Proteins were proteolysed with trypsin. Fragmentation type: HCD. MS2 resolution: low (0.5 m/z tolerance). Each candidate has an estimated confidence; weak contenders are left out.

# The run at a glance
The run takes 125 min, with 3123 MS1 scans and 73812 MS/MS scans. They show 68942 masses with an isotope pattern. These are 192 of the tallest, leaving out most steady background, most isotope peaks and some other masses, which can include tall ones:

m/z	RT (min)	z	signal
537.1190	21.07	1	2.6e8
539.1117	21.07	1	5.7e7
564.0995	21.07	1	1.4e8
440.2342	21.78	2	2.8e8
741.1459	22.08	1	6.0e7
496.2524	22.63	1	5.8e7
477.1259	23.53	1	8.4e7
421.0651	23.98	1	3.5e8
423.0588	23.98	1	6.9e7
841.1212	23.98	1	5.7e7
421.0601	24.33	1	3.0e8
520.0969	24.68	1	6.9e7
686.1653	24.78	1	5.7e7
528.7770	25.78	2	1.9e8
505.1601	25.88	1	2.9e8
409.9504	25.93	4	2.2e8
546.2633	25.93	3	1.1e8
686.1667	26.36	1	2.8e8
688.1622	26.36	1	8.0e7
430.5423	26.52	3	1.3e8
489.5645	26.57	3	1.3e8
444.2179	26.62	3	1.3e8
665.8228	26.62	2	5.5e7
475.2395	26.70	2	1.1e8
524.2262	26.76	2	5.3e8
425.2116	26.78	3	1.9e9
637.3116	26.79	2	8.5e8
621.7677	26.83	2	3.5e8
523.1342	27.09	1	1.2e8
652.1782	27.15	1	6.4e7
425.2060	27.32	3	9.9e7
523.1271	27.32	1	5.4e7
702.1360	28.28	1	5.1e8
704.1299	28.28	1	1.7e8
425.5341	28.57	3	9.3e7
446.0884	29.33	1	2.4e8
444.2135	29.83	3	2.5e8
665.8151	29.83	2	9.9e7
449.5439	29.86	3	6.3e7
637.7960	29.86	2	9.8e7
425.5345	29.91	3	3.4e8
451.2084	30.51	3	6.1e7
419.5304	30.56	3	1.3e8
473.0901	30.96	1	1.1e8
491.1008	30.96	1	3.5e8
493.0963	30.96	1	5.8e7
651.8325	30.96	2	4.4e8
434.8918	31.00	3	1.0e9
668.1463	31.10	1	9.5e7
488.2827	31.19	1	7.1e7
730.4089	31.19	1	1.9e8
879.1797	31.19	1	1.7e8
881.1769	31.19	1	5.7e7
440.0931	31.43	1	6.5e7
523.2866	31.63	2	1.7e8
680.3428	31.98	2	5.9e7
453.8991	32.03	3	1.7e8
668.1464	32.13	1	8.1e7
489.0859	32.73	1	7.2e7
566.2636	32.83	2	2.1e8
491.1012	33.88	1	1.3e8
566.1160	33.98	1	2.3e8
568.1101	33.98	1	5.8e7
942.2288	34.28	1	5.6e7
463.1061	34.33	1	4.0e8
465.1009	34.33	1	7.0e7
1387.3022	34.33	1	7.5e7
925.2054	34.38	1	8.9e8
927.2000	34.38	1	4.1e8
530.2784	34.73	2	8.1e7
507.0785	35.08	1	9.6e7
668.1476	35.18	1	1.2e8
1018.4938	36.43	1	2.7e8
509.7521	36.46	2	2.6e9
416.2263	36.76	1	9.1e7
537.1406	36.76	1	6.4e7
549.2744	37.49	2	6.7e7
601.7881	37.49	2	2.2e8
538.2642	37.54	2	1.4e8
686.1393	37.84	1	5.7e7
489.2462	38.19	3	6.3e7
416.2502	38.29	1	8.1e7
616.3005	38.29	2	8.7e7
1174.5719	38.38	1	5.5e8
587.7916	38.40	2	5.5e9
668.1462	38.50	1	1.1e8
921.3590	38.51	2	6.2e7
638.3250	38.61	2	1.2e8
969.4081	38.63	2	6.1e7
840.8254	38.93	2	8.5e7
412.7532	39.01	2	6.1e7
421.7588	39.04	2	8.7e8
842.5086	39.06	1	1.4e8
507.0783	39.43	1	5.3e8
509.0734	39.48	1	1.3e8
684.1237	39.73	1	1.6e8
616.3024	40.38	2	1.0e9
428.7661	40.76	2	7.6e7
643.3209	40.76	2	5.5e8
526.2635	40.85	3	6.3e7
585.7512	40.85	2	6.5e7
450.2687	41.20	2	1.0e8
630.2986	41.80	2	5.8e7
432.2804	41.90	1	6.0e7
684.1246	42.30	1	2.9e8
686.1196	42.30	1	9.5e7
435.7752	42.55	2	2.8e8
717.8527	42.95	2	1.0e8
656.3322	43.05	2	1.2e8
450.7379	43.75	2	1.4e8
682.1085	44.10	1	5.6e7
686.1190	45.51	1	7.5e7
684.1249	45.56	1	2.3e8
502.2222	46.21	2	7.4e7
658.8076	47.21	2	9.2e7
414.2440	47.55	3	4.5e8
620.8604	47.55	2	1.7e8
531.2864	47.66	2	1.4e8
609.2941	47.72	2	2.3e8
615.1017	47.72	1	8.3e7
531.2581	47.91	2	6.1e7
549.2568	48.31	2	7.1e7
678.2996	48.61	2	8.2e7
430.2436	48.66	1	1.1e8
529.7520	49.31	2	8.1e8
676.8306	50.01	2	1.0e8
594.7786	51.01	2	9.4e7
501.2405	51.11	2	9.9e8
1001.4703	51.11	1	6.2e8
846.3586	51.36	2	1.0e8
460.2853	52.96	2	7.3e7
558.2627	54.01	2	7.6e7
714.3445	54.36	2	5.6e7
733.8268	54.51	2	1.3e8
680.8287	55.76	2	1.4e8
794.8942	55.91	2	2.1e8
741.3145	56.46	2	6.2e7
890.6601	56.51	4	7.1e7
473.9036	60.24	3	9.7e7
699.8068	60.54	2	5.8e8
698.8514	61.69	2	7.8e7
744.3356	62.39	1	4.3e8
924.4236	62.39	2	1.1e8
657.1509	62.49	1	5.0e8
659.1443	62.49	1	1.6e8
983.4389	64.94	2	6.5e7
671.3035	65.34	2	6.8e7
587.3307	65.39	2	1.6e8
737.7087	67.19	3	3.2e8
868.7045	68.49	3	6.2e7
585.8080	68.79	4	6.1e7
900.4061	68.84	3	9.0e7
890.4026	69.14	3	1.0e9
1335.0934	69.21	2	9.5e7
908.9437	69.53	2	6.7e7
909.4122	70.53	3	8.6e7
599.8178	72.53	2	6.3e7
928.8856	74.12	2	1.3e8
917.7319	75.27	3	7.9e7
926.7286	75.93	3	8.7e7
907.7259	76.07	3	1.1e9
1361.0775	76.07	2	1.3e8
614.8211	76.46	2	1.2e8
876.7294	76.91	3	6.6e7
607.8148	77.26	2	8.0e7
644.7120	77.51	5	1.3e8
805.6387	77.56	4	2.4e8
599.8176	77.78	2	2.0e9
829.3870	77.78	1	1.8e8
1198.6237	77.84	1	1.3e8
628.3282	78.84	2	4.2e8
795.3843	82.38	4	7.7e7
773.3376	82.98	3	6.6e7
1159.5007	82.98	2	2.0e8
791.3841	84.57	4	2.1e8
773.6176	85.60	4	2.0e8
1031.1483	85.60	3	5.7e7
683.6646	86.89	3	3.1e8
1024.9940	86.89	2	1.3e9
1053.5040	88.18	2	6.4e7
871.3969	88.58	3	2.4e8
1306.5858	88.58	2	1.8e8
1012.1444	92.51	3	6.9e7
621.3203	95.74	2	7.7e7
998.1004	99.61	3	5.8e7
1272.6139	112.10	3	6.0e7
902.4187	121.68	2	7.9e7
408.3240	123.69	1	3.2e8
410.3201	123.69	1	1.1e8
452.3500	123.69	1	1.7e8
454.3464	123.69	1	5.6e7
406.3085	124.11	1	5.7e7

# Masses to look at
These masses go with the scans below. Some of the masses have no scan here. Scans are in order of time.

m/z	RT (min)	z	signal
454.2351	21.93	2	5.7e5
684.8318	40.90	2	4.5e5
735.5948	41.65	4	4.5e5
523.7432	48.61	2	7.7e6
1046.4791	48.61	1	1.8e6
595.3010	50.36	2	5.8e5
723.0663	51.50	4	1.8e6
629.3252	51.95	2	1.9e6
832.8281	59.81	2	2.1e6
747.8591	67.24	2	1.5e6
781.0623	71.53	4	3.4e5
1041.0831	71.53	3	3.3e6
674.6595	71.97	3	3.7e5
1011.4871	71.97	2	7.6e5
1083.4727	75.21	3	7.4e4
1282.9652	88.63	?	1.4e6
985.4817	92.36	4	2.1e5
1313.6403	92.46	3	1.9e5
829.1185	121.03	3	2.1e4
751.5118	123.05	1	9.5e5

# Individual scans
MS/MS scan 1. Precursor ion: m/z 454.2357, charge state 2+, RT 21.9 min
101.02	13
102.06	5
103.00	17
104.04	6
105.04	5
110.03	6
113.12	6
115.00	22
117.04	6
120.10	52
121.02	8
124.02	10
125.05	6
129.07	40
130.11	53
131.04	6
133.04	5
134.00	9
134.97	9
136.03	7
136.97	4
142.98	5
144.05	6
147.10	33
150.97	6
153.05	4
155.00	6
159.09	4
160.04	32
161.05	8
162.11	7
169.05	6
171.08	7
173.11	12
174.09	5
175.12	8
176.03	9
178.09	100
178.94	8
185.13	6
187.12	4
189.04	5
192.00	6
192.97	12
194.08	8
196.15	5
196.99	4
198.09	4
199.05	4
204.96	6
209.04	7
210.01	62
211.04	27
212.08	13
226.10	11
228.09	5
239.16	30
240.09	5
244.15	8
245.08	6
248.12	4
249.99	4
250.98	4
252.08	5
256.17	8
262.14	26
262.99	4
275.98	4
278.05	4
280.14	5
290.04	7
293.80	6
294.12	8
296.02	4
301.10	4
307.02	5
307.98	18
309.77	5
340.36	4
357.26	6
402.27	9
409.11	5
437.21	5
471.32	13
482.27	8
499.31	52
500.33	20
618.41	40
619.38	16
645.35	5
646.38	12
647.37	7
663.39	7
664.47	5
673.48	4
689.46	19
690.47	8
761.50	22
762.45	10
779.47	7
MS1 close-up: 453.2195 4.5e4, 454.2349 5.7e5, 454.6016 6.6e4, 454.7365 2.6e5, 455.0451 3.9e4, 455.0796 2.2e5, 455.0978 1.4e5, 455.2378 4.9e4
Assignment: KQQNFDK
Reliability: probable, 90%
Peak labels: {"120.10": "imm. F", "129.07": "y1-H2O", "130.11": "y1-NH3", "147.10": "y1", "239.16": "b2-H2O", "244.15": "y2-H2O", "262.14": "y2", "357.26": "a3", "471.32": "a4", "482.27": "b4-NH3", "499.31": "b4", "500.33": "b4 13C", "646.38": "b5", "761.50": "b6", "762.45": "b6 13C", "779.47": "y6"}

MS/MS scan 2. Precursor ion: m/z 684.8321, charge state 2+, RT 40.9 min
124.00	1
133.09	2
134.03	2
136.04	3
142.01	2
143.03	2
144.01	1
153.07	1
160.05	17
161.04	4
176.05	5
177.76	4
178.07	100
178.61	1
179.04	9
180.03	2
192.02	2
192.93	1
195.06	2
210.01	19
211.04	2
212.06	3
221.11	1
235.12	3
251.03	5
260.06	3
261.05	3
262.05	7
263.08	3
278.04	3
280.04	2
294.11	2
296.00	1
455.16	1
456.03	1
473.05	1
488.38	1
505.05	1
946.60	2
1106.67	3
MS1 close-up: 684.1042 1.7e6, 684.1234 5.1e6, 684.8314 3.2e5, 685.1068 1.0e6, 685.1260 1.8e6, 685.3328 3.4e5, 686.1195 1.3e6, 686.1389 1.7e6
Assignment: YVC(+57.02)SQQDILSR
Reliability: favoured, 65%
Peak labels: {"235.12": "a2", "262.05": "y2", "488.38": "y4", "946.60": "y8", "1106.67": "y9"}

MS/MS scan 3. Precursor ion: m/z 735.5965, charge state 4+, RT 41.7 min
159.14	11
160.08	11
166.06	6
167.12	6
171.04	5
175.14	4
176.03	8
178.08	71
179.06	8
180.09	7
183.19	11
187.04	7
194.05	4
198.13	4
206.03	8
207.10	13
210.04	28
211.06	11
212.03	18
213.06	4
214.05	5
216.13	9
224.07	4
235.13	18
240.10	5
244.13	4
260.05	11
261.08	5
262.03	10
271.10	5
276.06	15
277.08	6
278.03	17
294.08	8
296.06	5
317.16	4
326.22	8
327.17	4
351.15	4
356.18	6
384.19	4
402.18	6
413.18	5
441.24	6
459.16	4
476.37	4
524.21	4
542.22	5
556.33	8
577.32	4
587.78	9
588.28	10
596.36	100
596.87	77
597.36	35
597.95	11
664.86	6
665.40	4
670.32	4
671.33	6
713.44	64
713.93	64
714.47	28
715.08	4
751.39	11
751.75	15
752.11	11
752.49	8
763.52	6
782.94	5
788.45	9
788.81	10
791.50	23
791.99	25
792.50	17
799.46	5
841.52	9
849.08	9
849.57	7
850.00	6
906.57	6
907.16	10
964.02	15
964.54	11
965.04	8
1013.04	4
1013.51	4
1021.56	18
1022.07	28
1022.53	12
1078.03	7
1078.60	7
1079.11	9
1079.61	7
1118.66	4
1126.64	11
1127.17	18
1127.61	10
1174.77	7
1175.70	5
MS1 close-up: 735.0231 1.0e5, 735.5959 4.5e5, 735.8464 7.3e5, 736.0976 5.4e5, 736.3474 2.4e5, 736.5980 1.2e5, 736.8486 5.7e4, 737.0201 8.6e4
Assignment: TGGTGGEQPLDDDDGVPHPPRPGGGAAAAGGR
Reliability: secure, 99%
Peak labels: {"159.14": "b2", "175.14": "y1", "198.13": "b3-H2O", "216.13": "b3", "317.16": "b4", "356.18": "b5-H2O", "542.22": "b7-H2O", "556.33": "y7-NH3", "596.36": "y14(2+)", "713.44": "y16(2+)", "751.75": "y24(3+) or b23(3+)", "791.50": "y18(2+)", "841.52": "y11", "849.08": "y19(2+)", "906.57": "y20(2+)", "964.02": "y21(2+)", "1013.51": "b11", "1021.56": "y22(2+)", "1078.03": "y23(2+)", "1126.64": "y24(2+)"}

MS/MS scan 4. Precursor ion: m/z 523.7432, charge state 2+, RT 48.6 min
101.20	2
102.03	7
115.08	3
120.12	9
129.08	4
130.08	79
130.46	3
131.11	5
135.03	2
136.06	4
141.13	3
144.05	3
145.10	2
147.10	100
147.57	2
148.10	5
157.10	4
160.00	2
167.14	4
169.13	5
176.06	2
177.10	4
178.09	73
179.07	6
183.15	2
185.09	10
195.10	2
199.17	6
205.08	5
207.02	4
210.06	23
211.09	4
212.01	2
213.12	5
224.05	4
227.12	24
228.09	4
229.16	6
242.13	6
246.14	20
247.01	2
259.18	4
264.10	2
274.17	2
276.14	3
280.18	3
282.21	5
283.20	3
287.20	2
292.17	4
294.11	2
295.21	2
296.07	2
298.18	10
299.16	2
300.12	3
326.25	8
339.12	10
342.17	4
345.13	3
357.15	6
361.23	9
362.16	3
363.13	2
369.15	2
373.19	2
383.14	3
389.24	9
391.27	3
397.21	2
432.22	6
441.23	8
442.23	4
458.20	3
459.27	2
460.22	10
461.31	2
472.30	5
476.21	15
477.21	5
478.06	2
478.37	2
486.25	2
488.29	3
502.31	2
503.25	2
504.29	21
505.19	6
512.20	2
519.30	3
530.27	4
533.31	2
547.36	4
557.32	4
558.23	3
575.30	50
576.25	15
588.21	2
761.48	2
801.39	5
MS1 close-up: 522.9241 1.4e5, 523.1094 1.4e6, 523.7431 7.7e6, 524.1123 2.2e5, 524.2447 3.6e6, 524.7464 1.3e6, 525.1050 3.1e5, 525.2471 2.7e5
Assignment: DPSGFAPEVQ
Reliability: secure, 99%
Peak labels: {"120.12": "imm. F", "129.08": "y1-H2O", "130.08": "y1-NH3", "147.10": "y1", "185.09": "a2", "195.10": "b2-H2O", "213.12": "b2", "229.16": "y2-NH3", "246.14": "y2", "282.21": "b3-H2O", "300.12": "b3", "339.12": "b4-H2O", "472.30": "y4", "476.21": "a5", "486.25": "b5-H2O", "504.29": "b5", "505.19": "b5 13C", "557.32": "b6-H2O", "575.30": "b6", "576.25": "b6 13C", "801.39": "b8"}

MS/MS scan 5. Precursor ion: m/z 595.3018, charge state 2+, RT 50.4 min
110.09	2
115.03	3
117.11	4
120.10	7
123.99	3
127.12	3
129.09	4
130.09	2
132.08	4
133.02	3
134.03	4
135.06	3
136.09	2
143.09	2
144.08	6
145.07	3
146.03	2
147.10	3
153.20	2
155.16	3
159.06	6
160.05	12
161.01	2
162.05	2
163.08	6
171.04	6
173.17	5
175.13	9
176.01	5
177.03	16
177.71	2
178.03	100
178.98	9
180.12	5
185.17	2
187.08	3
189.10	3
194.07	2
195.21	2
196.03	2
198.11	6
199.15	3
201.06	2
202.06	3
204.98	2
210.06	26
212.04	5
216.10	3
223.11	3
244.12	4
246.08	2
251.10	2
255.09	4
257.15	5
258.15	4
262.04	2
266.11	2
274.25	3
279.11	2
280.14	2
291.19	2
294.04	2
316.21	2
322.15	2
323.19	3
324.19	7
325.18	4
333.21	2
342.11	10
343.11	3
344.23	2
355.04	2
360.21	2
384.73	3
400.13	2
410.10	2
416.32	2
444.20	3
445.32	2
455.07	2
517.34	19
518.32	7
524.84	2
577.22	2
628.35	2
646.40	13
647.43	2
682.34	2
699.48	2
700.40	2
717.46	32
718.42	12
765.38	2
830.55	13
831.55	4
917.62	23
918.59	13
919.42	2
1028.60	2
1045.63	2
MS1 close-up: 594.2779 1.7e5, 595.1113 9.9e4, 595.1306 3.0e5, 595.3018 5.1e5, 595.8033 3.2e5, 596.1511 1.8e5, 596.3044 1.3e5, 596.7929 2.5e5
Assignment: GSQSIAEGWVR
Reliability: secure, 99%
Peak labels: {"117.11": "a2", "127.12": "b2-H2O", "159.06": "imm. W", "175.13": "y1", "255.09": "b3-H2O", "274.25": "y2", "342.11": "b4-H2O", "360.21": "b4", "517.34": "y4", "518.32": "y4 13C", "646.40": "y5", "647.43": "y5 13C", "699.48": "y6-H2O", "717.46": "y6", "718.42": "y6 13C", "830.55": "y7", "831.55": "y7 13C", "917.62": "y8", "918.59": "y8 13C", "1028.60": "y9-NH3", "1045.63": "y9"}

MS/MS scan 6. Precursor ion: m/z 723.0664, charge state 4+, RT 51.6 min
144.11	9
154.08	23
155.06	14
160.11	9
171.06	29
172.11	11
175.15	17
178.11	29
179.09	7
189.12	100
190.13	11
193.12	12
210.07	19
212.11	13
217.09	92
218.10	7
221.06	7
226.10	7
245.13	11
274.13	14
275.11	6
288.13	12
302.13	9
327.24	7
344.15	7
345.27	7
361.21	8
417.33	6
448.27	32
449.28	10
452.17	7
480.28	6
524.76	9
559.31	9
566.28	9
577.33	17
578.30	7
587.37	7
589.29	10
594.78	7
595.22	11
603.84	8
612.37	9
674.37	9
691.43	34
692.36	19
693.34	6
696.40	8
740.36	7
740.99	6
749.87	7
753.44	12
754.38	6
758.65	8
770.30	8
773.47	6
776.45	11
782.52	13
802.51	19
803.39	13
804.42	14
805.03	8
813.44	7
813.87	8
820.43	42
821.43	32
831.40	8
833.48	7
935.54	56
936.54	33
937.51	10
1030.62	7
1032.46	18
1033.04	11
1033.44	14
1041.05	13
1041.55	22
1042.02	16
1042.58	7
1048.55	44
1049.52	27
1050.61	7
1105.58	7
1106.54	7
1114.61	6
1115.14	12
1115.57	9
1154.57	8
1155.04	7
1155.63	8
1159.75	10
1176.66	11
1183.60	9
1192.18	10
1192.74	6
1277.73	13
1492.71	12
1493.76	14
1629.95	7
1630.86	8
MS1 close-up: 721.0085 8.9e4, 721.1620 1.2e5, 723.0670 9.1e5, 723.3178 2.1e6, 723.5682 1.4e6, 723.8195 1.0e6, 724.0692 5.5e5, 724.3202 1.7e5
Assignment: SEAGYGPFGQEHHSQTQLDENESWR
Reliability: secure, 99%
Peak labels: {"175.15": "y1", "189.12": "a2", "217.09": "b2", "288.13": "b3", "327.24": "b4-H2O", "344.15": "y2-NH3", "345.27": "b4", "361.21": "y2", "448.27": "y3", "449.28": "y3 13C", "480.28": "a5", "524.76": "y8(2+)", "559.31": "y4-H2O", "577.33": "y4", "578.30": "y4 13C", "674.37": "y5-NH3", "691.43": "y5", "692.36": "y5 13C", "820.43": "y6", "935.54": "y7", "936.54": "y7 13C", "1041.05": "y17(2+)", "1048.55": "y8", "1049.52": "y8 13C", "1114.61": "y18(2+)", "1176.66": "y9", "1277.73": "y10", "1492.71": "y12"}

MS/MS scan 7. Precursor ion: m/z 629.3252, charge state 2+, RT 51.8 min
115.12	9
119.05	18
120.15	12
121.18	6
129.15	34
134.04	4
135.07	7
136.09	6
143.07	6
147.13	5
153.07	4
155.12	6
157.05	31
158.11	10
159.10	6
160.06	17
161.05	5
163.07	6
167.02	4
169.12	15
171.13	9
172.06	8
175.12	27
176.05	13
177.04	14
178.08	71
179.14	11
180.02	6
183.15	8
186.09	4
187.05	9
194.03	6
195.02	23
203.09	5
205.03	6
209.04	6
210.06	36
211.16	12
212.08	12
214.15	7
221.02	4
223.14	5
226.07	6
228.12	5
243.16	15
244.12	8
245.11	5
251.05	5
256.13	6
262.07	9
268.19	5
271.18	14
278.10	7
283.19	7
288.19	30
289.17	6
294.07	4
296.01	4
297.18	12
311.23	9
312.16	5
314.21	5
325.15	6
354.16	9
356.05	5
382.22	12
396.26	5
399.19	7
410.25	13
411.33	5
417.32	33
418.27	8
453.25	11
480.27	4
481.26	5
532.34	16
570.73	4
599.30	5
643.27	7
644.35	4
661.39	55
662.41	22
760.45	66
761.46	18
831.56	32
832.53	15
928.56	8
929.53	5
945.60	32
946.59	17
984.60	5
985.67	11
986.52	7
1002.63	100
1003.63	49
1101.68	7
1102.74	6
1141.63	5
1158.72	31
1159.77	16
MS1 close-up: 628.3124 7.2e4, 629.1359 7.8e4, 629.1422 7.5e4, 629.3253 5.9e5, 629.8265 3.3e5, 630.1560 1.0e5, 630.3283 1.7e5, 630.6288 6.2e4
Assignment: VGVGNAVEDELR
Reliability: secure, 99%
Peak labels: {"129.15": "a2", "157.05": "b2", "175.12": "y1", "228.12": "a3", "256.13": "b3", "271.18": "y2-NH3", "288.19": "y2", "410.25": "b5-NH3", "411.33": "b5-NH3 13C", "417.32": "y3", "418.27": "y3 13C", "480.27": "b6-H2O", "481.26": "b6-NH3", "532.34": "y4", "661.39": "y5", "662.41": "y5 13C", "760.45": "y6", "761.46": "y6 13C", "831.56": "y7", "832.53": "y7 13C", "928.56": "y8-NH3", "929.53": "y8-NH3 13C", "945.60": "y8", "946.59": "y8 13C", "984.60": "y9-H2O", "1002.63": "y9", "1003.63": "y9 13C", "1101.68": "y10", "1102.74": "y10 13C", "1141.63": "y11-NH3", "1158.72": "y11", "1159.77": "y11 13C"}

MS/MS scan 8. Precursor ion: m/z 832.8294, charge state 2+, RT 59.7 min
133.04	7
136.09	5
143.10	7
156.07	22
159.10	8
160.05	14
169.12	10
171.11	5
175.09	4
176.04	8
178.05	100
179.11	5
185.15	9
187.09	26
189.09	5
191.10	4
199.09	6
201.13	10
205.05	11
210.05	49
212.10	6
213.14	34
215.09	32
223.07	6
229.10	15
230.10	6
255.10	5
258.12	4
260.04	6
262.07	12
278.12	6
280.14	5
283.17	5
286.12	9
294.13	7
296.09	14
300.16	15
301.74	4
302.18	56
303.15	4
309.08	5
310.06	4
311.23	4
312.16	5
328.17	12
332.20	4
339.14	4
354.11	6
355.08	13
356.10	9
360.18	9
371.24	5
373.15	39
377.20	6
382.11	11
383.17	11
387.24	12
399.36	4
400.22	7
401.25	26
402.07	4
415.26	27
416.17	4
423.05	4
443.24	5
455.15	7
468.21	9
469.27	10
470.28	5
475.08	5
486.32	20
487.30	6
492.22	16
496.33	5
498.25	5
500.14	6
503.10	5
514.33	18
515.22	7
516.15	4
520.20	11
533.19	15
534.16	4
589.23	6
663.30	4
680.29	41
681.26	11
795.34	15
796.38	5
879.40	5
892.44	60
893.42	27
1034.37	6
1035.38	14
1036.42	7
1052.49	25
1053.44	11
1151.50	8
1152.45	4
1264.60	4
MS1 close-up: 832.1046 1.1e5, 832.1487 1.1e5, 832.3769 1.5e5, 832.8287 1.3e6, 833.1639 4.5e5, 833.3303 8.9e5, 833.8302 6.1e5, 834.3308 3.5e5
Assignment: VDADLVC(+57.02)PDFC(+57.02)C(+57.02)GH
Reliability: secure, 99%
Peak labels: {"156.07": "y1", "187.09": "a2", "213.14": "y2", "215.09": "b2", "258.12": "a3", "286.12": "b3", "355.08": "y3-H2O", "373.15": "y3", "401.25": "b4", "402.07": "b4 13C", "486.32": "a5", "496.33": "b5-H2O", "514.33": "b5", "533.19": "y4", "534.16": "y4 13C", "680.29": "y5", "681.26": "y5 13C", "795.34": "y6", "796.38": "y6 13C", "892.44": "y7", "893.42": "y7 13C", "1034.37": "y8-H2O", "1052.49": "y8", "1053.44": "y8 13C", "1151.50": "y9", "1152.45": "y9 13C"}

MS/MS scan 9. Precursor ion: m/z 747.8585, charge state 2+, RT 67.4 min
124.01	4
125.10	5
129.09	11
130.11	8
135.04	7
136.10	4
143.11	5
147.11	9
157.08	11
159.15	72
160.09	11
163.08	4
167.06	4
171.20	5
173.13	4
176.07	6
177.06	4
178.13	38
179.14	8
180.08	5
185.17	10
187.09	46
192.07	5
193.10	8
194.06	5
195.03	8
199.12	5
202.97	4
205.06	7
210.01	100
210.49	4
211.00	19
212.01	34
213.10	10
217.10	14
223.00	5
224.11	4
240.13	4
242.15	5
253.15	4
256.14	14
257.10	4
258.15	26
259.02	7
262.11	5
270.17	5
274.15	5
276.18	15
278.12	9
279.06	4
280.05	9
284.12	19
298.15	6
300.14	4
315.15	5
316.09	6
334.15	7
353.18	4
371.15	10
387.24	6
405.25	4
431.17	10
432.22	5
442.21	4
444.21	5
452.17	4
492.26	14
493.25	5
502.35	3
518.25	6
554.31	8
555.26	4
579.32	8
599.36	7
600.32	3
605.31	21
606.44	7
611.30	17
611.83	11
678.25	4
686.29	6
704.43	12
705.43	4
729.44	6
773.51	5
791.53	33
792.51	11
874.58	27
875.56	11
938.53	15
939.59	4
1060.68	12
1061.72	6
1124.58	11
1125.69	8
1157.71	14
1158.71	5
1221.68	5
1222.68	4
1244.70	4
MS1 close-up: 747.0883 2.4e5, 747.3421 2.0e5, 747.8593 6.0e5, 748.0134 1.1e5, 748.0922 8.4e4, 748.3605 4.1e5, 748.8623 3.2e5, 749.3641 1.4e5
Assignment: SVSPWM(+15.99)SVLSEEK
Reliability: secure, 99%
Peak labels: {"129.09": "y1-H2O", "147.11": "y1", "187.09": "b2", "256.14": "b3-H2O", "258.15": "y2-H2O", "274.15": "b3", "276.18": "y2", "371.15": "b4", "405.25": "y3", "492.26": "y4", "493.25": "y4 13C", "605.31": "y5", "606.44": "y5 13C", "611.30": "y10(2+)", "704.43": "y6 or b6", "791.53": "y7", "792.51": "y7 13C", "938.53": "y8", "939.59": "y8 13C", "1124.58": "y9", "1125.69": "y9 13C", "1221.68": "y10", "1222.68": "y10 13C"}

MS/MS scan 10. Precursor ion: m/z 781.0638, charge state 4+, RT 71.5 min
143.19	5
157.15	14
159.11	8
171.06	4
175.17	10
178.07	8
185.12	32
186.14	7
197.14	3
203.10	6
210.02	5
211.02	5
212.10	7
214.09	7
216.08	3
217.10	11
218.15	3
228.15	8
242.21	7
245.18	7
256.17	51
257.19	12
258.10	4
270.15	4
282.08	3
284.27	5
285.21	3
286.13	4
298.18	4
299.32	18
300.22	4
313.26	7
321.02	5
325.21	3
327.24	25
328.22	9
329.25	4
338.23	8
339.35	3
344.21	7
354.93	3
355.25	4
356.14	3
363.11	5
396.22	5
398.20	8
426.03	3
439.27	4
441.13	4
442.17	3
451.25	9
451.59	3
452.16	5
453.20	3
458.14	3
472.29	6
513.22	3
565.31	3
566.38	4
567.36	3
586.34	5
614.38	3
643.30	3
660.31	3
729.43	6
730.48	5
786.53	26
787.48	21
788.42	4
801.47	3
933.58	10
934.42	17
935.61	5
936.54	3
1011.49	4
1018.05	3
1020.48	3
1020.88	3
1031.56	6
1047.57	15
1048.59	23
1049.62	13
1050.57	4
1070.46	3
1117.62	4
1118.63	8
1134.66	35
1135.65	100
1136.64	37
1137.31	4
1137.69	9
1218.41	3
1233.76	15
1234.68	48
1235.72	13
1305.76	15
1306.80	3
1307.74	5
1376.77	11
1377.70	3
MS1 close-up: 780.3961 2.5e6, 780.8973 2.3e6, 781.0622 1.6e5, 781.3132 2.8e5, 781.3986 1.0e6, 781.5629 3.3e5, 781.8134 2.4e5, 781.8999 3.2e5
Assignment: LQSGAWGC(+57.02)C(+57.02)PFVQAVC(+57.02)C(+57.02)EDHVHC(+57.02)C(+57.02)PS
Reliability: favoured, 75%
Peak labels: {"159.11": "imm. W", "185.12": "y2-H2O", "203.10": "y2", "214.09": "a2", "242.21": "b2", "363.11": "y3", "439.27": "b5-H2O", "643.30": "b6", "660.31": "y5", "1011.49": "y8", "1020.48": "b9", "1117.62": "b10"}

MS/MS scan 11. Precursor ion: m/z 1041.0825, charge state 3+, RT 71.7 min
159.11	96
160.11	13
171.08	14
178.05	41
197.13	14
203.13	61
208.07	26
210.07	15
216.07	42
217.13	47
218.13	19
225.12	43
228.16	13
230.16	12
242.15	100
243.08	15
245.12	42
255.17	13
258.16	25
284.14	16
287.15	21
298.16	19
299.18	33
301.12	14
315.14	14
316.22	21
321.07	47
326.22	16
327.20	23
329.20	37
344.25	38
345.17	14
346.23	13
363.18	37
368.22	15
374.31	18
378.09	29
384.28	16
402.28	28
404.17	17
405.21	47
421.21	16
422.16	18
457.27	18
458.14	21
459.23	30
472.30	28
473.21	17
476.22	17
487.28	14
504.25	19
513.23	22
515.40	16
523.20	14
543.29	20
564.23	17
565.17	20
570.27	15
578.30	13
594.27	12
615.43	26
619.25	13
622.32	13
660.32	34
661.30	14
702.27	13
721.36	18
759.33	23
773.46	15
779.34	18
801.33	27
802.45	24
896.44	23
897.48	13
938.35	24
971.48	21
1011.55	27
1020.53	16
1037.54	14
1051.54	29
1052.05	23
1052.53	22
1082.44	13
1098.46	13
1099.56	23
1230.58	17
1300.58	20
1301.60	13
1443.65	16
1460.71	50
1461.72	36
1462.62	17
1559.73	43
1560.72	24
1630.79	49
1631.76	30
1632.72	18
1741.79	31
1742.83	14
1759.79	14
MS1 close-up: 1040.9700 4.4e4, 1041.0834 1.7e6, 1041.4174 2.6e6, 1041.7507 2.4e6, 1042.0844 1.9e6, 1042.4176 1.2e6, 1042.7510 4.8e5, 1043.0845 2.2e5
Assignment: LQSGAWGC(+57.02)C(+57.02)PFVQAVC(+57.02)C(+57.02)EDHVHC(+57.02)C(+57.02)PS
Reliability: secure, 99%
Peak labels: {"159.11": "imm. W", "203.13": "y2", "242.15": "b2", "329.20": "b3", "363.18": "y3", "368.22": "b4-H2O", "457.27": "b5", "523.20": "y4", "615.43": "a6", "660.32": "y5", "661.30": "y5 13C", "759.33": "y6", "896.44": "y7", "897.48": "y7 13C", "1011.55": "y8", "1020.53": "b9", "1051.54": "y17(2+)", "1099.56": "b10-H2O", "1559.73": "y12", "1560.72": "y12 13C", "1630.79": "y13", "1631.76": "y13 13C"}

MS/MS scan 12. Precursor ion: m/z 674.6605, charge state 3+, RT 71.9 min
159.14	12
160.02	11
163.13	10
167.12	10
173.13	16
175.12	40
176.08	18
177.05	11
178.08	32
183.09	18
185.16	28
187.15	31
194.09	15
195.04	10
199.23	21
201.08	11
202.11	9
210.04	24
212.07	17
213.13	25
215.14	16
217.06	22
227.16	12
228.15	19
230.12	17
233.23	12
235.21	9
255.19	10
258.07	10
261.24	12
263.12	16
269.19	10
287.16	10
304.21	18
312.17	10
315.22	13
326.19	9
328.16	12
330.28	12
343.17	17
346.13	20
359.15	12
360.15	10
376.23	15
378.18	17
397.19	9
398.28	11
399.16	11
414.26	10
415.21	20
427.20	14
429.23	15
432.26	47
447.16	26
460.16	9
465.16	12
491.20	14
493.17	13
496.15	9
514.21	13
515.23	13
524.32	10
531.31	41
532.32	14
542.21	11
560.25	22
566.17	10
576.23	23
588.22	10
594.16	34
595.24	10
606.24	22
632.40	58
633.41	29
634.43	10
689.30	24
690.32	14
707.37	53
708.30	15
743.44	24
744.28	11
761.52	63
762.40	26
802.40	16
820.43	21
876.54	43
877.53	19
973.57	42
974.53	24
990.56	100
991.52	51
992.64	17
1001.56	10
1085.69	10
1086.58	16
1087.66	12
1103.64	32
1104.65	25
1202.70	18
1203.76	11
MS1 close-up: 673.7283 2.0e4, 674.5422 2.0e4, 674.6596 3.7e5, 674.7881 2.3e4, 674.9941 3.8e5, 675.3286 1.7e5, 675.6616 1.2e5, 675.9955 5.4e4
Assignment: LTDDDFIVLNDETVQER
Reliability: secure, 99%
Peak labels: {"175.12": "y1", "187.15": "a2", "215.14": "b2", "304.21": "y2", "330.28": "b3", "414.26": "y3-H2O", "432.26": "y3", "531.31": "y4", "532.32": "y4 13C", "560.25": "b5", "632.40": "y5", "633.41": "y5 13C", "707.37": "b6", "708.30": "b6 13C", "743.44": "y6-H2O", "744.28": "y6-H2O 13C", "761.52": "y6", "762.40": "y6 13C", "802.40": "b7-H2O", "820.43": "b7", "876.54": "y7", "877.53": "y7 13C", "990.56": "y8", "991.52": "y8 13C", "1103.64": "y9", "1104.65": "y9 13C", "1202.70": "y10", "1203.76": "y10 13C"}

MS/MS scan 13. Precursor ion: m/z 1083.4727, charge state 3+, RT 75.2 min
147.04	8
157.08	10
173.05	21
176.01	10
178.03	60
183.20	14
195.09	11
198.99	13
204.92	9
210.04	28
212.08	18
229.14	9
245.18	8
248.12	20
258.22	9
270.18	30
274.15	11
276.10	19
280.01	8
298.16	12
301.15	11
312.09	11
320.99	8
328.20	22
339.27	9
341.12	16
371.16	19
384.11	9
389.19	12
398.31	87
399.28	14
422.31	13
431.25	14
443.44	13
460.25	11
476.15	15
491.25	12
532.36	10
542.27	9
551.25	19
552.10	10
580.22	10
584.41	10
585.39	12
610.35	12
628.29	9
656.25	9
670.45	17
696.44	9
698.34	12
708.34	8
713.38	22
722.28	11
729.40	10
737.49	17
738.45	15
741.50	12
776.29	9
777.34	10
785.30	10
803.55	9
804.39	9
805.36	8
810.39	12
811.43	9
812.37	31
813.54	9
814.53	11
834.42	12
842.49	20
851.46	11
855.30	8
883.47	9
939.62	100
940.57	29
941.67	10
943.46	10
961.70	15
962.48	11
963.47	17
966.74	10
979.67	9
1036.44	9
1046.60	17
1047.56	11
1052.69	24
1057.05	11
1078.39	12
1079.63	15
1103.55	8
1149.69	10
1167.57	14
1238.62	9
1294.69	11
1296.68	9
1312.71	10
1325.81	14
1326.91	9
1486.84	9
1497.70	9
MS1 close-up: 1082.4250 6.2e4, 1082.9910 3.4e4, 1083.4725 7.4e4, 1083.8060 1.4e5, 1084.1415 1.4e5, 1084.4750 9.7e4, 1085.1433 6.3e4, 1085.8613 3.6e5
Assignment: DC(+57.02)LSPETPFGEC(+57.02)C(+57.02)PIC(+57.02)SADLPTASGQPGPK
Reliability: secure, 99%
Peak labels: {"147.04": "y1", "248.12": "a2", "276.10": "b2", "301.15": "y3", "371.16": "b3-H2O", "389.19": "b3", "398.31": "y4", "399.28": "y4 13C", "476.15": "b4", "584.41": "y12(2+)", "670.45": "y7", "741.50": "y8", "842.49": "y9", "939.62": "y10", "940.57": "y10 13C", "1052.69": "y11", "1149.69": "y12-H2O", "1167.57": "y12", "1238.62": "y13", "1325.81": "y14", "1326.91": "y14 13C"}

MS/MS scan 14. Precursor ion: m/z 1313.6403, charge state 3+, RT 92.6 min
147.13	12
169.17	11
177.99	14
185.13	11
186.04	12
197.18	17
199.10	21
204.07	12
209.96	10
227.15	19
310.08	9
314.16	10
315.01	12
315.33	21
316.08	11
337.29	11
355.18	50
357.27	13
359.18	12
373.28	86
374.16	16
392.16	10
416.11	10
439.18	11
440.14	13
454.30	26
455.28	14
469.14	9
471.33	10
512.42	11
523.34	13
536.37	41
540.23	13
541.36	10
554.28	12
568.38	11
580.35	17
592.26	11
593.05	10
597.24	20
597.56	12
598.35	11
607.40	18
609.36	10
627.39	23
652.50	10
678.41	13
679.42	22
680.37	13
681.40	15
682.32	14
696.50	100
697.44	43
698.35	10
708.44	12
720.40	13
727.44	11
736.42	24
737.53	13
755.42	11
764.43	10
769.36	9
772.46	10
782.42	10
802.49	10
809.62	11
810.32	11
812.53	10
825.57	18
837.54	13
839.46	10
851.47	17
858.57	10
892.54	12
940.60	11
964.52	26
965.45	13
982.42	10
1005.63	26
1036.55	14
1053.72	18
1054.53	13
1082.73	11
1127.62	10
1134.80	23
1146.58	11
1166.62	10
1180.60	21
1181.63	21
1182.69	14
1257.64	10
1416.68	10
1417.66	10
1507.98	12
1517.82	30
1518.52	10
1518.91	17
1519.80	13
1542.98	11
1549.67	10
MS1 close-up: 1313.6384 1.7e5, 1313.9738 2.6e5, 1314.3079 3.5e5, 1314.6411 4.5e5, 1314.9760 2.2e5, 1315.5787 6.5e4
Assignment: KNPSGLVPVLETSQGQLIC(+57.02)ESAITC(+57.02)EYLDEAYPEK
Reliability: probable, 90%
Peak labels: {"147.13": "y1", "355.18": "y3-H2O", "373.28": "y3", "374.16": "y3 13C", "536.37": "y4", "580.35": "b6-NH3", "607.40": "y5", "679.42": "b7-NH3", "696.50": "b7", "697.44": "b7 13C", "736.42": "y6", "737.53": "y6 13C", "851.47": "y7", "892.54": "b9", "964.52": "y8", "965.45": "y8 13C", "1005.63": "b10", "1127.62": "y9", "1134.80": "b11", "1416.68": "y11", "1417.66": "y11 13C", "1507.98": "b15", "1517.82": "y12"}

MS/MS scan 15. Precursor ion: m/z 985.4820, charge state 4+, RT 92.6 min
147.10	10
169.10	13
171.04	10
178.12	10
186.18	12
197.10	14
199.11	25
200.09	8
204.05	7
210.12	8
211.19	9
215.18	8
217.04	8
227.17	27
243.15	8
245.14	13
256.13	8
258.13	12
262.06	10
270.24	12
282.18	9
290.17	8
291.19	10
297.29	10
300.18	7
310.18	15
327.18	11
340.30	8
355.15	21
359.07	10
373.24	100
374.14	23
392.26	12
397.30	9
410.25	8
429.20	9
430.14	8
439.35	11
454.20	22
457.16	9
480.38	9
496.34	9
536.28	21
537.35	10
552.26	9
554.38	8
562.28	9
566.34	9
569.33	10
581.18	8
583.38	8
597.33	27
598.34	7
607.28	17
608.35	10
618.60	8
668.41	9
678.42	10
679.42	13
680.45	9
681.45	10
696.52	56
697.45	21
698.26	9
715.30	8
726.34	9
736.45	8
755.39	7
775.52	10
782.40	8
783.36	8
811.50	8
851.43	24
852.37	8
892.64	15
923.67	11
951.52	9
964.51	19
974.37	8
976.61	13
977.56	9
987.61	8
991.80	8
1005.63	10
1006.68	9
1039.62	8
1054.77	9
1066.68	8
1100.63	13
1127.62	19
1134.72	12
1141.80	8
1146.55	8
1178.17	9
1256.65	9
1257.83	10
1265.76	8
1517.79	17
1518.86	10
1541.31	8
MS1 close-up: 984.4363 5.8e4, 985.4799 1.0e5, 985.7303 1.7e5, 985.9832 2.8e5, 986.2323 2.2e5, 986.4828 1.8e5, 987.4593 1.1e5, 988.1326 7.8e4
The same neutral mass as scan 14, at another charge and at about the same time. The peaks in common include that scan's y3, y4, y5, y6, y7, y8, y9 and y12.
Assignment: KNPSGLVPVLETSQGQLIC(+57.02)ESAITC(+57.02)EYLDEAYPEK
Reliability: secure, 99%
Peak labels: {"147.10": "y1", "215.18": "a2", "243.15": "b2", "340.30": "b3", "373.24": "y3", "374.14": "y3 13C", "397.30": "b8(2+)", "410.25": "b4-NH3", "536.28": "y4", "597.33": "b6", "598.34": "b6 13C", "607.28": "y5", "618.60": "b12(2+)", "678.42": "b7-H2O", "679.42": "b7-NH3", "696.52": "b7", "697.45": "b7 13C", "736.45": "y6", "775.52": "b8-H2O", "851.43": "y7", "852.37": "y7 13C", "892.64": "b9", "964.51": "y8", "987.61": "b10-H2O", "1005.63": "b10", "1039.62": "y17(2+)", "1127.62": "y9", "1134.72": "b11", "1256.65": "y10", "1517.79": "y12", "1518.86": "y12 13C"}

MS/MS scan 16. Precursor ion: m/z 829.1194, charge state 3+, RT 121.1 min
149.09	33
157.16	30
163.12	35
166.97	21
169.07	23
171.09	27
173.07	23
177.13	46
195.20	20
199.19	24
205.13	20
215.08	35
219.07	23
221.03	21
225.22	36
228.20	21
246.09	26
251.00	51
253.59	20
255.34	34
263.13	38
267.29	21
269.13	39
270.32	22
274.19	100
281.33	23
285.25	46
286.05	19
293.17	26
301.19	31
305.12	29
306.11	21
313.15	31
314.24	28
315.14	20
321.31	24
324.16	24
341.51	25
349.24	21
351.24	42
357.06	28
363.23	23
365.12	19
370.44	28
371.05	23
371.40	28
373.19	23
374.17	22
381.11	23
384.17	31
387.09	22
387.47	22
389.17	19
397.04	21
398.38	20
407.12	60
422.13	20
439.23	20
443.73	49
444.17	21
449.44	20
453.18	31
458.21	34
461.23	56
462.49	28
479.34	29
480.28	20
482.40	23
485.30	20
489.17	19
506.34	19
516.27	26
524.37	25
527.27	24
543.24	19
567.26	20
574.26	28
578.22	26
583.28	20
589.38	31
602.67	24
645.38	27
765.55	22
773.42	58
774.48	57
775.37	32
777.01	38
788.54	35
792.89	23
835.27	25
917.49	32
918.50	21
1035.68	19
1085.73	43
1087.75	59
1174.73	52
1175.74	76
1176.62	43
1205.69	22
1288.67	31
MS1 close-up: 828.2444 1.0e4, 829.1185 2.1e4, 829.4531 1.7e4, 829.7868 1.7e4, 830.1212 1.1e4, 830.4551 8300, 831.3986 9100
Assignment: (+57.02)-FGAQLAQIQALISGIEAQLSDVR
Reliability: favoured, 65%
Peak labels: {"157.16": "y1-H2O", "177.13": "a1", "205.13": "b1", "274.19": "y2", "389.17": "y3", "461.23": "b4", "574.26": "b5", "589.38": "y5", "645.38": "b6", "773.42": "b7", "788.54": "y7", "917.49": "y8", "918.50": "y8 13C", "1085.73": "b10", "1087.75": "y10", "1174.73": "y11"}

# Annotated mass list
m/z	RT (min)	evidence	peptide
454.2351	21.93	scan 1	KQQNFDK
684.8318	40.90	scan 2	YVC(+57.02)SQQDILSR (uncertain)
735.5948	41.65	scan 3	TGGTGGEQPLDDDDGVPHPPRPGGGAAAAGGR
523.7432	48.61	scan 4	DPSGFAPEVQ
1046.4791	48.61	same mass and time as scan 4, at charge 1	DPSGFAPEVQ
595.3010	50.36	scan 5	GSQSIAEGWVR
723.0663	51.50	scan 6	SEAGYGPFGQEHHSQTQLDENESWR
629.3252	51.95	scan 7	VGVGNAVEDELR
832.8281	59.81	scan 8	VDADLVC(+57.02)PDFC(+57.02)C(+57.02)GH
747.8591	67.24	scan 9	SVSPWM(+15.99)SVLSEEK
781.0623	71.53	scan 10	LQSGAWGC(+57.02)C(+57.02)PFVQAVC(+57.02)C(+57.02)EDHVHC(+57.02)C(+57.02)PS (uncertain)
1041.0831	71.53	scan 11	LQSGAWGC(+57.02)C(+57.02)PFVQAVC(+57.02)C(+57.02)EDHVHC(+57.02)C(+57.02)PS
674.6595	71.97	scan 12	LTDDDFIVLNDETVQER
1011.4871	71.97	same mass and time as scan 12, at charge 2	LTDDDFIVLNDETVQER
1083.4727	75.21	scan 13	DC(+57.02)LSPETPFGEC(+57.02)C(+57.02)PIC(+57.02)SADLPTASGQPGPK
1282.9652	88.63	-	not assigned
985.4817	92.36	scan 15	KNPSGLVPVLETSQGQLIC(+57.02)ESAITC(+57.02)EYLDEAYPEK
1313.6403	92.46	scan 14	KNPSGLVPVLETSQGQLIC(+57.02)ESAITC(+57.02)EYLDEAYPEK
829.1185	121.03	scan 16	(+57.02)-FGAQLAQIQALISGIEAQLSDVR (uncertain)
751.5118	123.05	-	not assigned